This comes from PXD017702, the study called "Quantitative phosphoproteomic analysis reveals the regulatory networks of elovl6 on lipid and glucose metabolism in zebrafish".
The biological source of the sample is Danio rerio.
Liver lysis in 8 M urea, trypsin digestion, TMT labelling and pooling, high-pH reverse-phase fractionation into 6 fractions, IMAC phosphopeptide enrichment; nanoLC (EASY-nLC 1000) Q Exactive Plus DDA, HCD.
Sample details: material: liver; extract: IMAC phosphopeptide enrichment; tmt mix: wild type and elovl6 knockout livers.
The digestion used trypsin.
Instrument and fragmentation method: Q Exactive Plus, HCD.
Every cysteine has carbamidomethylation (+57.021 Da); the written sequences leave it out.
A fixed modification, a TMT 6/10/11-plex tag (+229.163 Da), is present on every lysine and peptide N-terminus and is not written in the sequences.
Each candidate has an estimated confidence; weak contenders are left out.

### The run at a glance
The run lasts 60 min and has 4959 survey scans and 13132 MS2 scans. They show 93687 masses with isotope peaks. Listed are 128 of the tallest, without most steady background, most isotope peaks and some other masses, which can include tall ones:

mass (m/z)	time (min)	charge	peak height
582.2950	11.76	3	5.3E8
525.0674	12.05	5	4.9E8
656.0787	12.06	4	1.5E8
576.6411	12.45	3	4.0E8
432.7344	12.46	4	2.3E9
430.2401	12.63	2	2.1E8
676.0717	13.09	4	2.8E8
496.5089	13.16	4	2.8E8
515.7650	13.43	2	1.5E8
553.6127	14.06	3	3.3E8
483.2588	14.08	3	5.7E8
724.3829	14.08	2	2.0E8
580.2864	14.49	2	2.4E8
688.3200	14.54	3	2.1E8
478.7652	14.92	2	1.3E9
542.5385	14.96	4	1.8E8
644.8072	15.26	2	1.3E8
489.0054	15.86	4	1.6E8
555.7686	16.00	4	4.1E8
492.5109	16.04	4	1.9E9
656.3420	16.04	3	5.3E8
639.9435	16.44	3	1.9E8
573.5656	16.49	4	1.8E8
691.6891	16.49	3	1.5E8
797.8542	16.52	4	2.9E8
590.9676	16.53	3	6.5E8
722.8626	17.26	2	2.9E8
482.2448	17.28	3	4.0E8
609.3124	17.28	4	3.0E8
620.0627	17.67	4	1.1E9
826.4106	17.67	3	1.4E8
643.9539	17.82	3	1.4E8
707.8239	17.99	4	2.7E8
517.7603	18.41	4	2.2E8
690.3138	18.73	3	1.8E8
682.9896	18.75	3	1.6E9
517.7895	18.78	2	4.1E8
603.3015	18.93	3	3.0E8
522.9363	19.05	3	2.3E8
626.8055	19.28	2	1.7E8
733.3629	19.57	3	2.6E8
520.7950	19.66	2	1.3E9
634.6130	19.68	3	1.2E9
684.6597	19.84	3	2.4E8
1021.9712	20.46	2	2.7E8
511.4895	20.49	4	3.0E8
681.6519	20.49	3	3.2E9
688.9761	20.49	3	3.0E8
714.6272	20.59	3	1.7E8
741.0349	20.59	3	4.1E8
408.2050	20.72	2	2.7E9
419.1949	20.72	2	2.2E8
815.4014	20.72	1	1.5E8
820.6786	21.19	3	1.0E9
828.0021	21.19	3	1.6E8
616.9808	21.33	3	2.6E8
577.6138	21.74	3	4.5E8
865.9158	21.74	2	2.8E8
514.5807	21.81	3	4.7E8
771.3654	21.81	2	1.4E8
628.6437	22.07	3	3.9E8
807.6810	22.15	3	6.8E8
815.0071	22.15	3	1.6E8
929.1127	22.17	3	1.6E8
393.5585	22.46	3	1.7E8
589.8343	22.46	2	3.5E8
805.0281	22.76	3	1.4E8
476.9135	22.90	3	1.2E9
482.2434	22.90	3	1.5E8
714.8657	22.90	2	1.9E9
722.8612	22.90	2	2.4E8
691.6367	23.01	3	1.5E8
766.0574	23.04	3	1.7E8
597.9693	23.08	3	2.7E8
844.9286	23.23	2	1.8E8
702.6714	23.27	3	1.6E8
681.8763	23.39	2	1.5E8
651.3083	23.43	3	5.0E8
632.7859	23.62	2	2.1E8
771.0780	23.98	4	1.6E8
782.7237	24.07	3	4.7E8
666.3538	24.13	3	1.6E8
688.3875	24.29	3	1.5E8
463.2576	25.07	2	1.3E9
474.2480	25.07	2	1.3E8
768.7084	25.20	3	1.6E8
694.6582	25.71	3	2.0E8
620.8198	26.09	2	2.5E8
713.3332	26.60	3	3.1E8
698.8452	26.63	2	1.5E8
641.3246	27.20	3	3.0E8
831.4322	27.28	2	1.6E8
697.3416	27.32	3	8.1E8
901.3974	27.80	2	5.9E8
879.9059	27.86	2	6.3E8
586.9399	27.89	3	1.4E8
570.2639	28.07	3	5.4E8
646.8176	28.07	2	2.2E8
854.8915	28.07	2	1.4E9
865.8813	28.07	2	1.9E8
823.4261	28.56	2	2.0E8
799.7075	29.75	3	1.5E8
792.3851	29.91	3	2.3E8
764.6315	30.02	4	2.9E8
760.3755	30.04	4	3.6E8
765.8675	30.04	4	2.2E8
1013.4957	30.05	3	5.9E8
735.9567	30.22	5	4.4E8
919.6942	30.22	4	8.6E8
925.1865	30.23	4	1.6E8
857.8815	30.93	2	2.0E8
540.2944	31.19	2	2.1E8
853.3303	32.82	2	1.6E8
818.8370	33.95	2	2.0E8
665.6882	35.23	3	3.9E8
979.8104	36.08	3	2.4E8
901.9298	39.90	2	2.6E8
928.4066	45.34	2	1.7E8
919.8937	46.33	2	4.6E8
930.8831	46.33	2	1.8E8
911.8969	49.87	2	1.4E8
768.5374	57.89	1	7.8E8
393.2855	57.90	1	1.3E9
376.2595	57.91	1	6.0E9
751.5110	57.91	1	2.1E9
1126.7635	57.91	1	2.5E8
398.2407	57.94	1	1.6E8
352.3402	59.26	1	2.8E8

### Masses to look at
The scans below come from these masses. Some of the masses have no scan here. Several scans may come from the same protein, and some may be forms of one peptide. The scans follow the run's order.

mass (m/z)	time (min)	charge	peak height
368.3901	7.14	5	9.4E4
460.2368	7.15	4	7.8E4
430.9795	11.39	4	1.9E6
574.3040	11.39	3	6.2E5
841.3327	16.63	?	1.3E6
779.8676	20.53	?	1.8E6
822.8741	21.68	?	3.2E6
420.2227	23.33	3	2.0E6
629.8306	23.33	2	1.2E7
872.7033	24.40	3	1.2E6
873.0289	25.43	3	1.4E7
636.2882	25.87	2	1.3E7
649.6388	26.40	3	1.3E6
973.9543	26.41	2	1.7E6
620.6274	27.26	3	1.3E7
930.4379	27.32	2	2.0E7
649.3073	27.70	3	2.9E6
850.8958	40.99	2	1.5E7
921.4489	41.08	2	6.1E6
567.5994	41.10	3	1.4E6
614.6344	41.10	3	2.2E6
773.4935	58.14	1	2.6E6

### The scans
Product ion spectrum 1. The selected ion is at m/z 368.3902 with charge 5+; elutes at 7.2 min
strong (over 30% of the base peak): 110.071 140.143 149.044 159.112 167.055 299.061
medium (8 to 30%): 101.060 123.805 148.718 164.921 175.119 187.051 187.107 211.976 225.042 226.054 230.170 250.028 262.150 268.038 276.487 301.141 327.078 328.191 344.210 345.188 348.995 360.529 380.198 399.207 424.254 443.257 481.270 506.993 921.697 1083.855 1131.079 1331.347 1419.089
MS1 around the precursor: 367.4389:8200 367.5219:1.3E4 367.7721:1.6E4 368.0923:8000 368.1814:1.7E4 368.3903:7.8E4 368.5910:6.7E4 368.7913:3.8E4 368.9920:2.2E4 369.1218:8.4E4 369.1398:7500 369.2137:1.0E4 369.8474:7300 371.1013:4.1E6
Match: NHHAS[Phospho]PEKHSR
Reliability: 0.99
From: GON-4-like protein (gon4lb, F1QI87)
Fragment assignments: imm(H) (110.071); y1 (175.119); whole tag (230.170); y2 (262.150); y6 3+ (328.191); b1 (344.210); b4 2+ (345.188); y3 (399.207); y5 2+ (443.257); b2 (481.270)

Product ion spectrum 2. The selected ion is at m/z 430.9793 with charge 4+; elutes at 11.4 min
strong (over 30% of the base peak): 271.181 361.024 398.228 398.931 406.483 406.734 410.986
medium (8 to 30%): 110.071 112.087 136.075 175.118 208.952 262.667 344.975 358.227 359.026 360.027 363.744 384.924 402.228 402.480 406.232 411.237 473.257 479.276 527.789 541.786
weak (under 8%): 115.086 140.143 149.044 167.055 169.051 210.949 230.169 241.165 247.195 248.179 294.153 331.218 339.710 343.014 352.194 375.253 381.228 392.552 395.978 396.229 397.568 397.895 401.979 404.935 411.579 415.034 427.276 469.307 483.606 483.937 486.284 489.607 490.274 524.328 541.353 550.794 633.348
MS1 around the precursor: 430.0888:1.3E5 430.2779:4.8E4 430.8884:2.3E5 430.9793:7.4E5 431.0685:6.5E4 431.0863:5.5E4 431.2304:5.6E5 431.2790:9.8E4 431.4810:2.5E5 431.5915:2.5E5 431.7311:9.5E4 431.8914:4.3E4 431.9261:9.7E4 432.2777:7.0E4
Match: QQYGRT[Phospho]HPLRR
Reliability: 0.98
From: protein-serine/threonine phosphatase (ssh2b, A0A2R8RXU6)
Fragment assignments: imm(H) (110.071); imm(R-NH3) (112.087); imm(Y) (136.075); y1 (175.118); whole tag (230.169); y4-NH3 2+ (262.667); y4 2+ (271.181); y2 (331.218); y5 2+ (339.710); b1 (358.227); y6-H3PO4 2+ (381.228); p-H3PO4 4+ (406.483); p-H3PO4 4+ M+1 (406.734); y3-NH3 (427.276); b6-H3PO4 2+ (473.257); b2 (486.284); y4-NH3 (524.328); y4 (541.353); b7-H3PO4 2+ (541.786); y10-H3PO4 2+ (633.348)

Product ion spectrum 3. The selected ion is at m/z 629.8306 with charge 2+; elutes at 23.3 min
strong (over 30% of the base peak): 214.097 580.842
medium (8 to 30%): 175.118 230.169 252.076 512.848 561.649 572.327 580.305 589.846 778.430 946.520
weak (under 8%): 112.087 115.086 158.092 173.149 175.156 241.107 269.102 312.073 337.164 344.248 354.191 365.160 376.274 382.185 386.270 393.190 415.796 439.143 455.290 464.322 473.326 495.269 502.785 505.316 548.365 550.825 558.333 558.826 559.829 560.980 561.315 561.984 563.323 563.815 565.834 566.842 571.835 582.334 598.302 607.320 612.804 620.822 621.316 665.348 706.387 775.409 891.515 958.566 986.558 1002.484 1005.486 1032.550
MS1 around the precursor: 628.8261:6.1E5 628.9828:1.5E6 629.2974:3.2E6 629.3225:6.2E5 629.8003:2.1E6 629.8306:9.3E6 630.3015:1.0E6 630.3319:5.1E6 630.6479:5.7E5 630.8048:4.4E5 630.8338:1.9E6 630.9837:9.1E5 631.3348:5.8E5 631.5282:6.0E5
Match: RS[Phospho]VTLSMR
Reliability: 0.99
From: BCL2 interacting protein 3 like b (bnip3lb, Q58EQ7)
Fragment assignments: imm(R-NH3) (112.087); y1-NH3 (158.092); y1 (175.118); whole tag (230.169); b1 (386.270); y3 (393.190); b2-H3PO4 (455.290); p-H3PO4 2+ (580.842); y5 (607.320); p-H2O 2+ (620.822); p-NH3 2+ (621.316); y6 (706.387); y7-H3PO4 (775.409); b7-H3PO4 (986.558)

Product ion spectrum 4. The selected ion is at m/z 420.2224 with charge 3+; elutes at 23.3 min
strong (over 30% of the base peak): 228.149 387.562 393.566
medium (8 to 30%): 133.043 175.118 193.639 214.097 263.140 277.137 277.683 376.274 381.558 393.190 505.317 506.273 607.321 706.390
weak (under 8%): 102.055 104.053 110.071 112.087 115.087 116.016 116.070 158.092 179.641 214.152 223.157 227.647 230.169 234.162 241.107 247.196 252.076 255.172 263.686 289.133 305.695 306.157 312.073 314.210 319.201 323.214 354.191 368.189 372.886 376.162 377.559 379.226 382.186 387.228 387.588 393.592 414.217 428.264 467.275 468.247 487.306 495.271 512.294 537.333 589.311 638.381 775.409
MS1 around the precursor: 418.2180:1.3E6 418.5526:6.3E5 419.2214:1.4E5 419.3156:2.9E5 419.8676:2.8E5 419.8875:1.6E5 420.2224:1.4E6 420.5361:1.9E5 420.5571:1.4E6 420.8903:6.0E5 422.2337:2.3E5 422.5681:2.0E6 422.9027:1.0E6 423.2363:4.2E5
The same neutral mass as scan 3, in a different charge state and at about the same time. The peaks in common include that scan's y1, y3, y5 and y6.
Match: RS[Phospho]VTLSMR
Reliability: 0.99
From: BCL2 interacting protein 3 like b (bnip3lb, Q58EQ7)
Fragment assignments: imm(M) (104.053); imm(R-NH3) (112.087); y1-NH3 (158.092); y1 (175.118); b1 2+ (193.639); b2-H3PO4 2+ (228.149); whole tag (230.169); b2 2+ (277.137); b3-H3PO4 2+ (277.683); y2-NH3 (289.133); y2 (306.157); b4-H2O 2+ (368.189); y3-NH3 (376.162); p-H3PO4 3+ (387.562); y3 (393.190); p-H2O 3+ (414.217); b6-H3PO4 2+ (428.264); b6-H2O 2+ (468.247); y4 (506.273); y5-H2O (589.311); y5 (607.321); y6 (706.390); y7-H3PO4 (775.409)

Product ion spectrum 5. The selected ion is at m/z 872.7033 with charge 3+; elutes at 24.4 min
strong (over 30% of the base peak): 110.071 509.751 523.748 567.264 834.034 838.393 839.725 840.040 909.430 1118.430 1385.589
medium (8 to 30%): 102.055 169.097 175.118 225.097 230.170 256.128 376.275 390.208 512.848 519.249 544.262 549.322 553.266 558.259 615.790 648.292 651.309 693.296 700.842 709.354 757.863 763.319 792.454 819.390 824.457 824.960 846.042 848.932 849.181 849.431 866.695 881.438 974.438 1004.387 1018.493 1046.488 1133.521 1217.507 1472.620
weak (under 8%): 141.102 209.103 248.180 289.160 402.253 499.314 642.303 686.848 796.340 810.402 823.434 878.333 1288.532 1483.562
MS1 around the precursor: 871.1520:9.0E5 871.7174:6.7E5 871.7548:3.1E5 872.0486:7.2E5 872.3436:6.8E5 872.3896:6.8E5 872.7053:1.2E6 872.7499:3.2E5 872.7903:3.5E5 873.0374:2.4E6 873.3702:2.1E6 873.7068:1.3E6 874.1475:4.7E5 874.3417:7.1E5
Match: TAFCEAHSPAVNGS[Phospho]DDEETGGR
Reliability: 0.99
From: Bromodomain and PHD finger-containing protein 3 (brpf3b, F6P390)
Fragment assignments: imm(E) (102.055); imm(H) (110.071); internal-PA-CO (141.102); internal-PA (169.097); y1 (175.118); internal-AH (209.103); internal-HS (225.097); whole tag (230.170); internal-SPA (256.128); y3 (289.160); y4 (390.208); b2 (402.253); y5 (519.249); b7 2+ (523.748); b3 (549.322); b8-H2O 2+ (558.259); b8 2+ (567.264); b9 2+ (615.790); b10-H2O 2+ (642.303); y6 (648.292); b10 2+ (651.309); y14-H3PO4 2+ (693.296); b11 2+ (700.842); b4 (709.354); b12 2+ (757.863); y7 (763.319); a5 (810.402); b5 (838.393); p-H3PO4 3+ (840.040); p-H2O 3+ (866.695); a6 (881.438); b6 (909.430); y10-H3PO4 (1004.387); a7 (1018.493); b7 (1046.488); y11-H3PO4 (1118.430); b8 (1133.521); y12-H3PO4 (1217.507); y13-H3PO4 (1288.532); y14-H3PO4 (1385.589); y15-H3PO4 (1472.620); y14 (1483.562)

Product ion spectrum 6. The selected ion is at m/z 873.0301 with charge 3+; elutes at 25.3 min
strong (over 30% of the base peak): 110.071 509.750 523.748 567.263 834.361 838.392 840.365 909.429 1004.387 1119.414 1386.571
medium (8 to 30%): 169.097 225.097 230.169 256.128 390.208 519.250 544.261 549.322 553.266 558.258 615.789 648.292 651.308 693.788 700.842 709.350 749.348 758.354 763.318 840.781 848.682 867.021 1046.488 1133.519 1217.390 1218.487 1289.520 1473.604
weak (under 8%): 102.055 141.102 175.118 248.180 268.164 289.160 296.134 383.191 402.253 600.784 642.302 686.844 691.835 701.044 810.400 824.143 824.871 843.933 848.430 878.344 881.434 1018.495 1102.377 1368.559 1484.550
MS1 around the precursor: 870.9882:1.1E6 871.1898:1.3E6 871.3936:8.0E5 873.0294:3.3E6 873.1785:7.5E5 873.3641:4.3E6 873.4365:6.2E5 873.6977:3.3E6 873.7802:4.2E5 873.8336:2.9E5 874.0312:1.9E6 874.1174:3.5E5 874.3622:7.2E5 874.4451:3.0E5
Relative to scan 5, this peptide measures about 0.98 Da heavier. The peaks in common include that scan's b10 2+, b11 2+, y1, y3, y4, y5, y6 and y7. Moved by the same mass, divided by the ion's charge: that scan's b12 2+ to 758.354, y14 to 1484.550.
Match: TAFCEAHSPAVN[Deamidated]GS[Phospho]DDEETGGR
Reliability: 0.90
From: Bromodomain and PHD finger-containing protein 3 (brpf3b, F6P390)
Fragment assignments: imm(E) (102.055); imm(H) (110.071); internal-PA-CO (141.102); internal-PA (169.097); y1 (175.118); internal-HS (225.097); whole tag (230.169); internal-SPA (256.128); internal-PAV (268.164); y3 (289.160); internal-AHS (296.134); internal-PAVN[Deamidated] (383.191); y4 (390.208); b2 (402.253); y5 (519.250); b7 2+ (523.748); b3 (549.322); b8-H2O 2+ (558.258); b8 2+ (567.263); b9 2+ (615.789); b10-H2O 2+ (642.302); y6 (648.292); b10 2+ (651.308); b11-H2O 2+ (691.835); y14-H3PO4 2+ (693.788); b11 2+ (700.842); b4 (709.350); b12-H2O 2+ (749.348); b12 2+ (758.354); y7 (763.318); a5 (810.400); b5 (838.392); p-H3PO4 3+ (840.365); p-H2O 3+ (867.021); y8 (878.344); a6 (881.434); b6 (909.429); y10-H3PO4 (1004.387); a7 (1018.495); b7 (1046.488); y11-H3PO4 (1119.414); b8 (1133.519); y11 (1217.390); y12-H3PO4 (1218.487); y13-H3PO4 (1289.520); y14-H3PO4 (1386.571); y15-H3PO4 (1473.604); y14 (1484.550)

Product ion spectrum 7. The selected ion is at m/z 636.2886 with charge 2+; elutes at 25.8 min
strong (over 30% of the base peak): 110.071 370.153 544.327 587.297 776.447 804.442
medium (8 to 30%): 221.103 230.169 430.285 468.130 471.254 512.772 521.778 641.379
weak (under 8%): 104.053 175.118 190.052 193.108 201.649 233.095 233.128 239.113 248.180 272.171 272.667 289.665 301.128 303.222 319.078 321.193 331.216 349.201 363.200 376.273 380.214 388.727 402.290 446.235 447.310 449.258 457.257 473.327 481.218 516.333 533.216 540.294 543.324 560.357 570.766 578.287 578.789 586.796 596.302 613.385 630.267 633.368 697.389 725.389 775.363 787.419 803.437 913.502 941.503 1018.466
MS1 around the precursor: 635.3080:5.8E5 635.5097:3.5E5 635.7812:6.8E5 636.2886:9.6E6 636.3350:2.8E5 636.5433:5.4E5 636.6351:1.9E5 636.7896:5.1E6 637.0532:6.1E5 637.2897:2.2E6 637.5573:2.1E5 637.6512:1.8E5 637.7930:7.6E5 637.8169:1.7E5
Match: TVNPYHT[Phospho]M
Reliability: 0.99
From: protein-serine/threonine phosphatase (ssh2b, A0A2R8RXU6)
Fragment assignments: imm(M) (104.053); imm(H) (110.071); whole tag (230.169); y2-H3PO4 (233.095); internal-YH (301.128); a1 (303.222); internal-HT[Phospho] (319.078); b1 (331.216); y3-H3PO4 (370.153); a2 (402.290); b2 (430.285); y3 (468.130); b6 2+ (471.254); b7-H3PO4 2+ (512.772); a3 (516.333); y4-H3PO4 (533.216); b3 (544.327); p-H3PO4 2+ (587.297); a4 (613.385); y5-H3PO4 (630.267); b4 (641.379); a5 (776.447); b5-NH3 (787.419); b5 (804.442); a6 (913.502); b6 (941.503)

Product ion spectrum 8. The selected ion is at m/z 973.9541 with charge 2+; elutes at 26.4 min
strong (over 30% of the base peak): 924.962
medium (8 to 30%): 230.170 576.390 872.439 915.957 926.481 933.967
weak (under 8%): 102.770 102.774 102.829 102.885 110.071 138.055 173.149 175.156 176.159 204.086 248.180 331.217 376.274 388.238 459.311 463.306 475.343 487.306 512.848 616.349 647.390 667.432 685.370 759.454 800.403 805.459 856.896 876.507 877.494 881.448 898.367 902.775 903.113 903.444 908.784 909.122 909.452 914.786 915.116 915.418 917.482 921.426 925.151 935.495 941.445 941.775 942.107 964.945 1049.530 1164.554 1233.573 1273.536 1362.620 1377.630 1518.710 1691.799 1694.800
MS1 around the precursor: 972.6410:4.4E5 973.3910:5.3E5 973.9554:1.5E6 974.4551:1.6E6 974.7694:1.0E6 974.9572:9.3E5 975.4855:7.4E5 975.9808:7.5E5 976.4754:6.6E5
Match: TGVES[Phospho]DDENDLKS
Reliability: 0.99
From: Myosin-9a isoform X1 (myh9a, A0A8M2BD16)
Fragment assignments: whole tag (230.170); b1 (331.217); b2 (388.238); a3 (459.311); y2 (463.306); b3 (487.306); y3 (576.390); b4 (616.349); b5-H3PO4 (685.370); b6-H3PO4 (800.403); y5 (805.459); b12-H3PO4 2+ (872.439); b6 (898.367); b7-H3PO4 (915.418); y6-NH3 (917.482); b12 2+ (921.426); p-H3PO4 2+ (924.962); p-H2O 2+ (964.945); y7 (1049.530); y8 (1164.554); y9-H3PO4 (1233.573); b10-H3PO4 (1273.536); y10-H3PO4 (1362.620); y12-H3PO4 (1518.710)

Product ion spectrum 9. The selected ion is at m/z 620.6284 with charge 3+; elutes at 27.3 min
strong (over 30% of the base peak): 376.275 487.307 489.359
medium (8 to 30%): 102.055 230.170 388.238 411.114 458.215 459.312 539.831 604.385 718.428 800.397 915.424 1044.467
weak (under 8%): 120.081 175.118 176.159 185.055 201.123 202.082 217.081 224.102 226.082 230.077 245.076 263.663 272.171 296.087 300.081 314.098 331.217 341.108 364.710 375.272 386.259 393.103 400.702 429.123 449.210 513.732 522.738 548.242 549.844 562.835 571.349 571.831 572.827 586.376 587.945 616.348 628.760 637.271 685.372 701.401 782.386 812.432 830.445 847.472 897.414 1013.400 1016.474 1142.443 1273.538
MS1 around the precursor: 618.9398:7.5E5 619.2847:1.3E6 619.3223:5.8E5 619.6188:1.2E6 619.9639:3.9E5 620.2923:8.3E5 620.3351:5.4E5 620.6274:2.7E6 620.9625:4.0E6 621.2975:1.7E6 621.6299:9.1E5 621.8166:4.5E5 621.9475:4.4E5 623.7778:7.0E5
Against scan 8, the neutral mass is about 87.03 Da lighter. Recurring here: scan 8's b1, b2, b3 and b4. Moved by the same mass: scan 8's y2 to 376.275 (y1 here), y3 to 489.359 (y2 here), y5 to 718.428 (y4 here).
Match: TGVES[Phospho]DDENDLK
Reliability: 0.99
From: Myosin-9a isoform X1 (myh9a, A0A8M2BD16)
Fragment assignments: imm(E) (102.055); internal-ND-CO (202.082); internal-DE-CO (217.081); internal-ND (230.077); whole tag (230.170); internal-DE (245.076); b1 (331.217); y1 (376.275); b2 (388.238); a3 (459.312); b3 (487.307); y2 (489.359); y3-H2O (586.376); y3 (604.385); b4 (616.348); b5-H3PO4 (685.372); y4-NH3 (701.401); y4 (718.428); b6-H3PO4 (800.397); y5-NH3 (830.445); y5 (847.472); b7-H3PO4 (915.424); b7 (1013.400); b8-H3PO4 (1044.467); b8 (1142.443); b10-H3PO4 (1273.538)

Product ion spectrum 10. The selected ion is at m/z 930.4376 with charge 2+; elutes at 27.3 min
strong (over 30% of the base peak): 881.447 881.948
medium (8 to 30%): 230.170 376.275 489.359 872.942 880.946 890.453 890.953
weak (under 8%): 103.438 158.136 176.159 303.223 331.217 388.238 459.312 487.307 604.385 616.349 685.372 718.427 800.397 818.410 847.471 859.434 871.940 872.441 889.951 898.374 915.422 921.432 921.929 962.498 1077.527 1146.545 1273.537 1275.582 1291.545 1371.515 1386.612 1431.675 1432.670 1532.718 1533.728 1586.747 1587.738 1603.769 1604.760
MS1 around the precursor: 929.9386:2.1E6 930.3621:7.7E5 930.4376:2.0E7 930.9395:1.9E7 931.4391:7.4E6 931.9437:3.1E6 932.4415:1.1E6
Same neutral mass as scan 9, in a different charge state and at about the same time. Recurring here: that scan's b2, b3, b4, y1, y2, y3, y4 and y5.
Match: TGVES[Phospho]DDENDLK
Reliability: 0.99
From: Myosin-9a isoform X1 (myh9a, A0A8M2BD16)
Fragment assignments: whole tag (230.170); a1 (303.223); b1 (331.217); y1 (376.275); b2 (388.238); a3 (459.312); b3 (487.307); y2 (489.359); y3 (604.385); b4 (616.349); b5-H3PO4 (685.372); y4 (718.427); b6-H3PO4 (800.397); y5 (847.471); p-H3PO4 2+ (881.447); p-H3PO4 2+ M+1 (881.948); b6 (898.374); b7-H3PO4 (915.422); p-H2O 2+ (921.432); p-NH3 2+ (921.929); y6 (962.498); y7 (1077.527); y8-H3PO4 (1146.545); b10-H3PO4 (1273.537); y9-H3PO4 (1275.582); b10 (1371.515); b11-H3PO4 (1386.612); y11-H3PO4 (1431.675); y11-H3PO4 M+1 (1432.670)

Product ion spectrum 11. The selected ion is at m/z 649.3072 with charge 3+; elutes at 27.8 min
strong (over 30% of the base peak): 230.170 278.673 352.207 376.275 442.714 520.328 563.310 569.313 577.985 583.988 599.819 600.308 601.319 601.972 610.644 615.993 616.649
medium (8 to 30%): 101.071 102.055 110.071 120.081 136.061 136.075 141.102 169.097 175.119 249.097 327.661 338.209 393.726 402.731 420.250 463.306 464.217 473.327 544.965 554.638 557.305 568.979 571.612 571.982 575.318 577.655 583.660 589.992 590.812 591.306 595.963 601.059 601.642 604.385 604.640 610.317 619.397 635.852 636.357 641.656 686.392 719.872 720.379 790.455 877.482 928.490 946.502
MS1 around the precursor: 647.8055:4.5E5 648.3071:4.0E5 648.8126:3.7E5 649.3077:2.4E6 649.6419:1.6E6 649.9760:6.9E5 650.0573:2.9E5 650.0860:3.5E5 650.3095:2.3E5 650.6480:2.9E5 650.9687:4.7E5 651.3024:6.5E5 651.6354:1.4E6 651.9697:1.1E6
Match: RTS[Phospho]FTS[Phospho]SGEKEV
Reliability: 0.55
Not ruled out: RTS[Phospho]FT[Phospho]SSGEKEV - 0.25; RTS[Phospho]FTSS[Phospho]GEKEV - 0.05; RT[Phospho]SFTS[Phospho]SGEKEV - 0.05
The peaks do not settle the modification site.
From: Actin-associated protein FAM107A (si:ch211-236d3.4, A0A8M3AXE0)
Fragment assignments for the leading candidate: imm(E) (102.055); imm(F) (120.081); whole tag (230.170); b3-H3PO4 2+ (278.673); b3 2+ (327.661); b4-H3PO4 2+ (352.207); b5-H3PO4 2+ (402.731); b5-H2O 2+ (442.714); y3 (604.385); p-H3PO4 3+ (616.649); y5 (790.455); y6 (877.482); y7-H3PO4 (946.502)

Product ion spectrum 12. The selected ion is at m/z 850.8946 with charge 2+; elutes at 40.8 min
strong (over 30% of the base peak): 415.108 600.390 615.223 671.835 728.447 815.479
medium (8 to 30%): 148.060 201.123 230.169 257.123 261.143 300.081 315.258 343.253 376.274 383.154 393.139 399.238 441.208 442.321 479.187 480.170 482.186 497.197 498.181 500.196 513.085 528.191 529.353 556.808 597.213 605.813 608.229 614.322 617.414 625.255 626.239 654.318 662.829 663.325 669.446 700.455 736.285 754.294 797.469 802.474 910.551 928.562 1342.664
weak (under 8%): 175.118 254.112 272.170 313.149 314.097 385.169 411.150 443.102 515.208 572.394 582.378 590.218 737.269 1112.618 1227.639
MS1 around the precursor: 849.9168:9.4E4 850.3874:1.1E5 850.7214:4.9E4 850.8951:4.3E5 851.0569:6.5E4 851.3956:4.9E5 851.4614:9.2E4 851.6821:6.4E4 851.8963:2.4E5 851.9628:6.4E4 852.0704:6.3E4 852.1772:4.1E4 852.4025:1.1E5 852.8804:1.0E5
Match: IVSAQSIS[Phospho]DDDIE
Reliability: 0.98
From: Mitochondrial import receptor subunit TOM20 homolog B (tomm20b, Q6DH66)
Fragment assignments: y1 (148.060); internal-SI (201.123); whole tag (230.169); y2 (261.143); a1 (315.258); b1 (343.253); b2 (442.321); internal-S[Phospho]DDD (513.085); b3 (529.353); a4 (572.394); b4-H2O (582.378); b4 (600.390); a5 (700.455); b5 (728.447); b6-H2O (797.469); b6 (815.479); b7-H2O (910.551); b7 (928.562); b9-H3PO4 (1112.618); b10-H3PO4 (1227.639); b11-H3PO4 (1342.664)

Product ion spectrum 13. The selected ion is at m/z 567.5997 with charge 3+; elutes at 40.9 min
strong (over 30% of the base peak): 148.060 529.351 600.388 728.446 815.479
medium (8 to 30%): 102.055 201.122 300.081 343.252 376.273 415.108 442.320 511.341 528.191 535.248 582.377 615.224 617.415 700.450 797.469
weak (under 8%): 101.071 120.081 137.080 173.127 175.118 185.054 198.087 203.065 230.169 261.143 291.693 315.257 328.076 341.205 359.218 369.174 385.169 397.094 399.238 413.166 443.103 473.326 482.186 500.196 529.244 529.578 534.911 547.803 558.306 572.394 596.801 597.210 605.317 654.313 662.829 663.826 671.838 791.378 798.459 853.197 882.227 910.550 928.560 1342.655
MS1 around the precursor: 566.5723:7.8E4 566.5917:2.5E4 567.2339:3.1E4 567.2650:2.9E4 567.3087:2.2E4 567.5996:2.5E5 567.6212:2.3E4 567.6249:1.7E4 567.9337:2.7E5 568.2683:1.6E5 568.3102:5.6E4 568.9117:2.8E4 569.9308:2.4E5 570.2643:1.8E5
The same neutral mass as scan 12, in a different charge state and at about the same time. The peaks in common include that scan's b2, b3, b4, b5, b6, b7, y1 and y2.
Match: IVSAQSIS[Phospho]DDDIE
Reliability: 0.98
From: Mitochondrial import receptor subunit TOM20 homolog B (tomm20b, Q6DH66)
Fragment assignments: imm(Q) (101.071); imm(E) (102.055); y1 (148.060); internal-SI-CO (173.127); internal-SI (201.122); whole tag (230.169); y2 (261.143); a1 (315.257); b1 (343.252); b2 (442.320); b3-H2O (511.341); b3 (529.351); a4 (572.394); b4-H2O (582.377); b4 (600.388); a5 (700.450); b5 (728.446); b6-H2O (797.469); b6 (815.479); b7-H2O (910.550); b7 (928.560); b11-H3PO4 (1342.655)

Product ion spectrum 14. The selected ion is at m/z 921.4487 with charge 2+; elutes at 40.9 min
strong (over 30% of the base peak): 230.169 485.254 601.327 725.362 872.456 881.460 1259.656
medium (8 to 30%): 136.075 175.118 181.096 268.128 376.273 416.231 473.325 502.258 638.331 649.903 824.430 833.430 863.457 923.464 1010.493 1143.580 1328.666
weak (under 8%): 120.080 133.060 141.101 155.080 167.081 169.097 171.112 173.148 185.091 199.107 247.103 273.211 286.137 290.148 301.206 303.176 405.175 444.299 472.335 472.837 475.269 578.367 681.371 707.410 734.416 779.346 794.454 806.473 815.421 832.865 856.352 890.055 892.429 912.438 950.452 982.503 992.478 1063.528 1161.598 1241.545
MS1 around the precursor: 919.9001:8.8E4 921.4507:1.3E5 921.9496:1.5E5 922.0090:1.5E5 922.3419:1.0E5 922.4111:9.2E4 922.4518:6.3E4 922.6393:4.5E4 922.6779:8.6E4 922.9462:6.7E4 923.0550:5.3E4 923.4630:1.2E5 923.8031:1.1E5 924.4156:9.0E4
Match: ADS[Phospho]PVLFSDVPTER
Reliability: 0.99
From: protein-serine/threonine phosphatase (ssh2b, A0A2R8RXU6)
Fragment assignments: imm(F) (120.080); internal-PT-CO (171.112); y1 (175.118); internal-PT-H2O (181.096); internal-PT (199.107); whole tag (230.169); a1 (273.211); b1 (301.206); b2 (416.231); b3-H3PO4 (485.254); y4 (502.258); y5 (601.327); b5-H3PO4 (681.371); b5 (779.346); b6-H3PO4 (794.454); p-H3PO4 2+ (872.456); b6 (892.429); p-H2O 2+ (912.438); y8 (950.452); y9 (1063.528); b9-H3PO4 (1143.580); b9 (1241.545); y11 (1259.656); y12-H3PO4 (1328.666)

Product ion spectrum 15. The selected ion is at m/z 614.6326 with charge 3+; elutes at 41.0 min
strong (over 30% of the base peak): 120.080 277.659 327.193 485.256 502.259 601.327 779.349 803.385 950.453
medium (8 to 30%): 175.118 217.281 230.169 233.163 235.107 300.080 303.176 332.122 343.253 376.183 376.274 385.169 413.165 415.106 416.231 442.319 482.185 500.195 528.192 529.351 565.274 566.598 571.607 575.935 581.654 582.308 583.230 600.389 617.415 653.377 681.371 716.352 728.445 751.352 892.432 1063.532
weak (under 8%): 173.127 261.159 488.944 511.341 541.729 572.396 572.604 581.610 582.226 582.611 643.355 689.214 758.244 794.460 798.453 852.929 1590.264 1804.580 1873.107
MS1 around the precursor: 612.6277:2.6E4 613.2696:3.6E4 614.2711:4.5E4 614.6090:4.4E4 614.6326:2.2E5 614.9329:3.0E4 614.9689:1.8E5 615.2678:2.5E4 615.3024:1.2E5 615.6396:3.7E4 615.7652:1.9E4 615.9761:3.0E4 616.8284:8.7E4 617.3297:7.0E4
The same neutral mass as scan 14, in a different charge state and at about the same time. Recurring here: scan 14's b2, b5, b6, y1, y4, y5, y8 and y9.
Match: ADS[Phospho]PVLFSDVPTER
Reliability: 0.99
From: protein-serine/threonine phosphatase (ssh2b, A0A2R8RXU6)
Fragment assignments: imm(F) (120.080); y1 (175.118); whole tag (230.169); internal-LF-CO (233.163); internal-FS (235.107); internal-LF (261.159); b2 (416.231); b3-H3PO4 (485.256); y4 (502.259); b4-H3PO4 (582.308); b3 (583.230); y5 (601.327); b5-H3PO4 (681.371); y6 (716.352); a5 (751.352); b5 (779.349); b6-H3PO4 (794.460); y7 (803.385); b6 (892.432); y8 (950.453); y9 (1063.532)

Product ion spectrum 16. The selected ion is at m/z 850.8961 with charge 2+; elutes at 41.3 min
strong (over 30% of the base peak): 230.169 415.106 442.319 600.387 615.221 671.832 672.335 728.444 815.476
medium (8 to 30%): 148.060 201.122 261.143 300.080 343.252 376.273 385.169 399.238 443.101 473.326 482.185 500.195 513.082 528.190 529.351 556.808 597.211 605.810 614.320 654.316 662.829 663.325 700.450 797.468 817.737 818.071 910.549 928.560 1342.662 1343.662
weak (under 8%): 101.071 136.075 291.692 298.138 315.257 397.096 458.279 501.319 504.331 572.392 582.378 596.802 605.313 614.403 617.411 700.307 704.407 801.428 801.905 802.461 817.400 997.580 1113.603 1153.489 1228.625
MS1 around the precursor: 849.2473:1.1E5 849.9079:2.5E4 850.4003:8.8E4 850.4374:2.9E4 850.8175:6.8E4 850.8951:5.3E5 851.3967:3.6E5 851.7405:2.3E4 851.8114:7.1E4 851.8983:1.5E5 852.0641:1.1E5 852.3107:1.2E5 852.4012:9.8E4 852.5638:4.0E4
Same neutral mass as scan 13, at another charge and at about the same time. Recurring here: that scan's b2, b3, b4, b5, b6, b7, y1 and y2.
Match: IVSAQSIS[Phospho]DDDIE
Reliability: 0.98
From: Mitochondrial import receptor subunit TOM20 homolog B (tomm20b, Q6DH66)
Fragment assignments: imm(Q) (101.071); y1 (148.060); whole tag (230.169); y2 (261.143); a1 (315.257); b1 (343.252); b2 (442.319); internal-S[Phospho]DDD (513.082); b3 (529.351); a4 (572.392); b4-H2O (582.378); b4 (600.387); a5 (700.450); b5 (728.444); b6-H2O (797.468); p-H3PO4 2+ (801.905); b6 (815.476); b7-H2O (910.549); b7 (928.560); b8-H3PO4 (997.580); b11-H3PO4 (1342.662); b11-H3PO4 M+1 (1343.662)

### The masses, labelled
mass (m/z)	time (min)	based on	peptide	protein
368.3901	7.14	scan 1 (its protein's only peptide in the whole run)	NHHAS[Phospho]PEKHSR	gon4lb (rests on one peptide)
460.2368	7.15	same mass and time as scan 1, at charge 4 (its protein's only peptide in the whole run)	NHHAS[Phospho]PEKHSR	gon4lb (rests on one peptide)
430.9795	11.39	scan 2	QQYGRT[Phospho]HPLRR	ssh2b
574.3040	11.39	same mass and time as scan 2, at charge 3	QQYGRT[Phospho]HPLRR	ssh2b
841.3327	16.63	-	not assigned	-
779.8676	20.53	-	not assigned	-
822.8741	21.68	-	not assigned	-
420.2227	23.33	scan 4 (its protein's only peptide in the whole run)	RS[Phospho]VTLSMR	bnip3lb (rests on one peptide)
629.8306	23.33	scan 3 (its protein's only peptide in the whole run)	RS[Phospho]VTLSMR	bnip3lb (rests on one peptide)
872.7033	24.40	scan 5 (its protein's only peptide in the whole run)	TAFCEAHSPAVNGS[Phospho]DDEETGGR	brpf3b (rests on one peptide)
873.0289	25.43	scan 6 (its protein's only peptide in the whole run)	TAFCEAHSPAVN[Deamidated]GS[Phospho]DDEETGGR	brpf3b (rests on one peptide)
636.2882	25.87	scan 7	TVNPYHT[Phospho]M	ssh2b
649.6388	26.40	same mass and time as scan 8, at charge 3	TGVES[Phospho]DDENDLKS	myh9a
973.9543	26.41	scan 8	TGVES[Phospho]DDENDLKS	myh9a
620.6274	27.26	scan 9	TGVES[Phospho]DDENDLK	myh9a
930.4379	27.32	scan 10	TGVES[Phospho]DDENDLK	myh9a
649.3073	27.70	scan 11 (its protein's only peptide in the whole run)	RTS[Phospho]FTS[Phospho]SGEKEV (site uncertain)	si:ch211-236d3.4 (rests on one peptide)
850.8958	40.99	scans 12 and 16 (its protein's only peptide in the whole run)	IVSAQSIS[Phospho]DDDIE	tomm20b (rests on one peptide)
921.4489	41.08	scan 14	ADS[Phospho]PVLFSDVPTER	ssh2b
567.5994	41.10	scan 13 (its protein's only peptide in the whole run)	IVSAQSIS[Phospho]DDDIE	tomm20b (rests on one peptide)
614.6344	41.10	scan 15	ADS[Phospho]PVLFSDVPTER	ssh2b
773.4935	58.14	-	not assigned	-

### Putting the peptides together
- Scans 2, 7, 14 and 15: 3 peptides of protein-serine/threonine phosphatase (ssh2b, A0A2R8RXU6). These scans cover residues 252-265, 1157-1167 and 1172-1179 of its 1179 residues.
- Scans 8, 9 and 10: 2 peptides of Myosin-9a isoform X1 (myh9a, A0A8M2BD16). These scans cover residues 1941-1953 of its 1961 residues.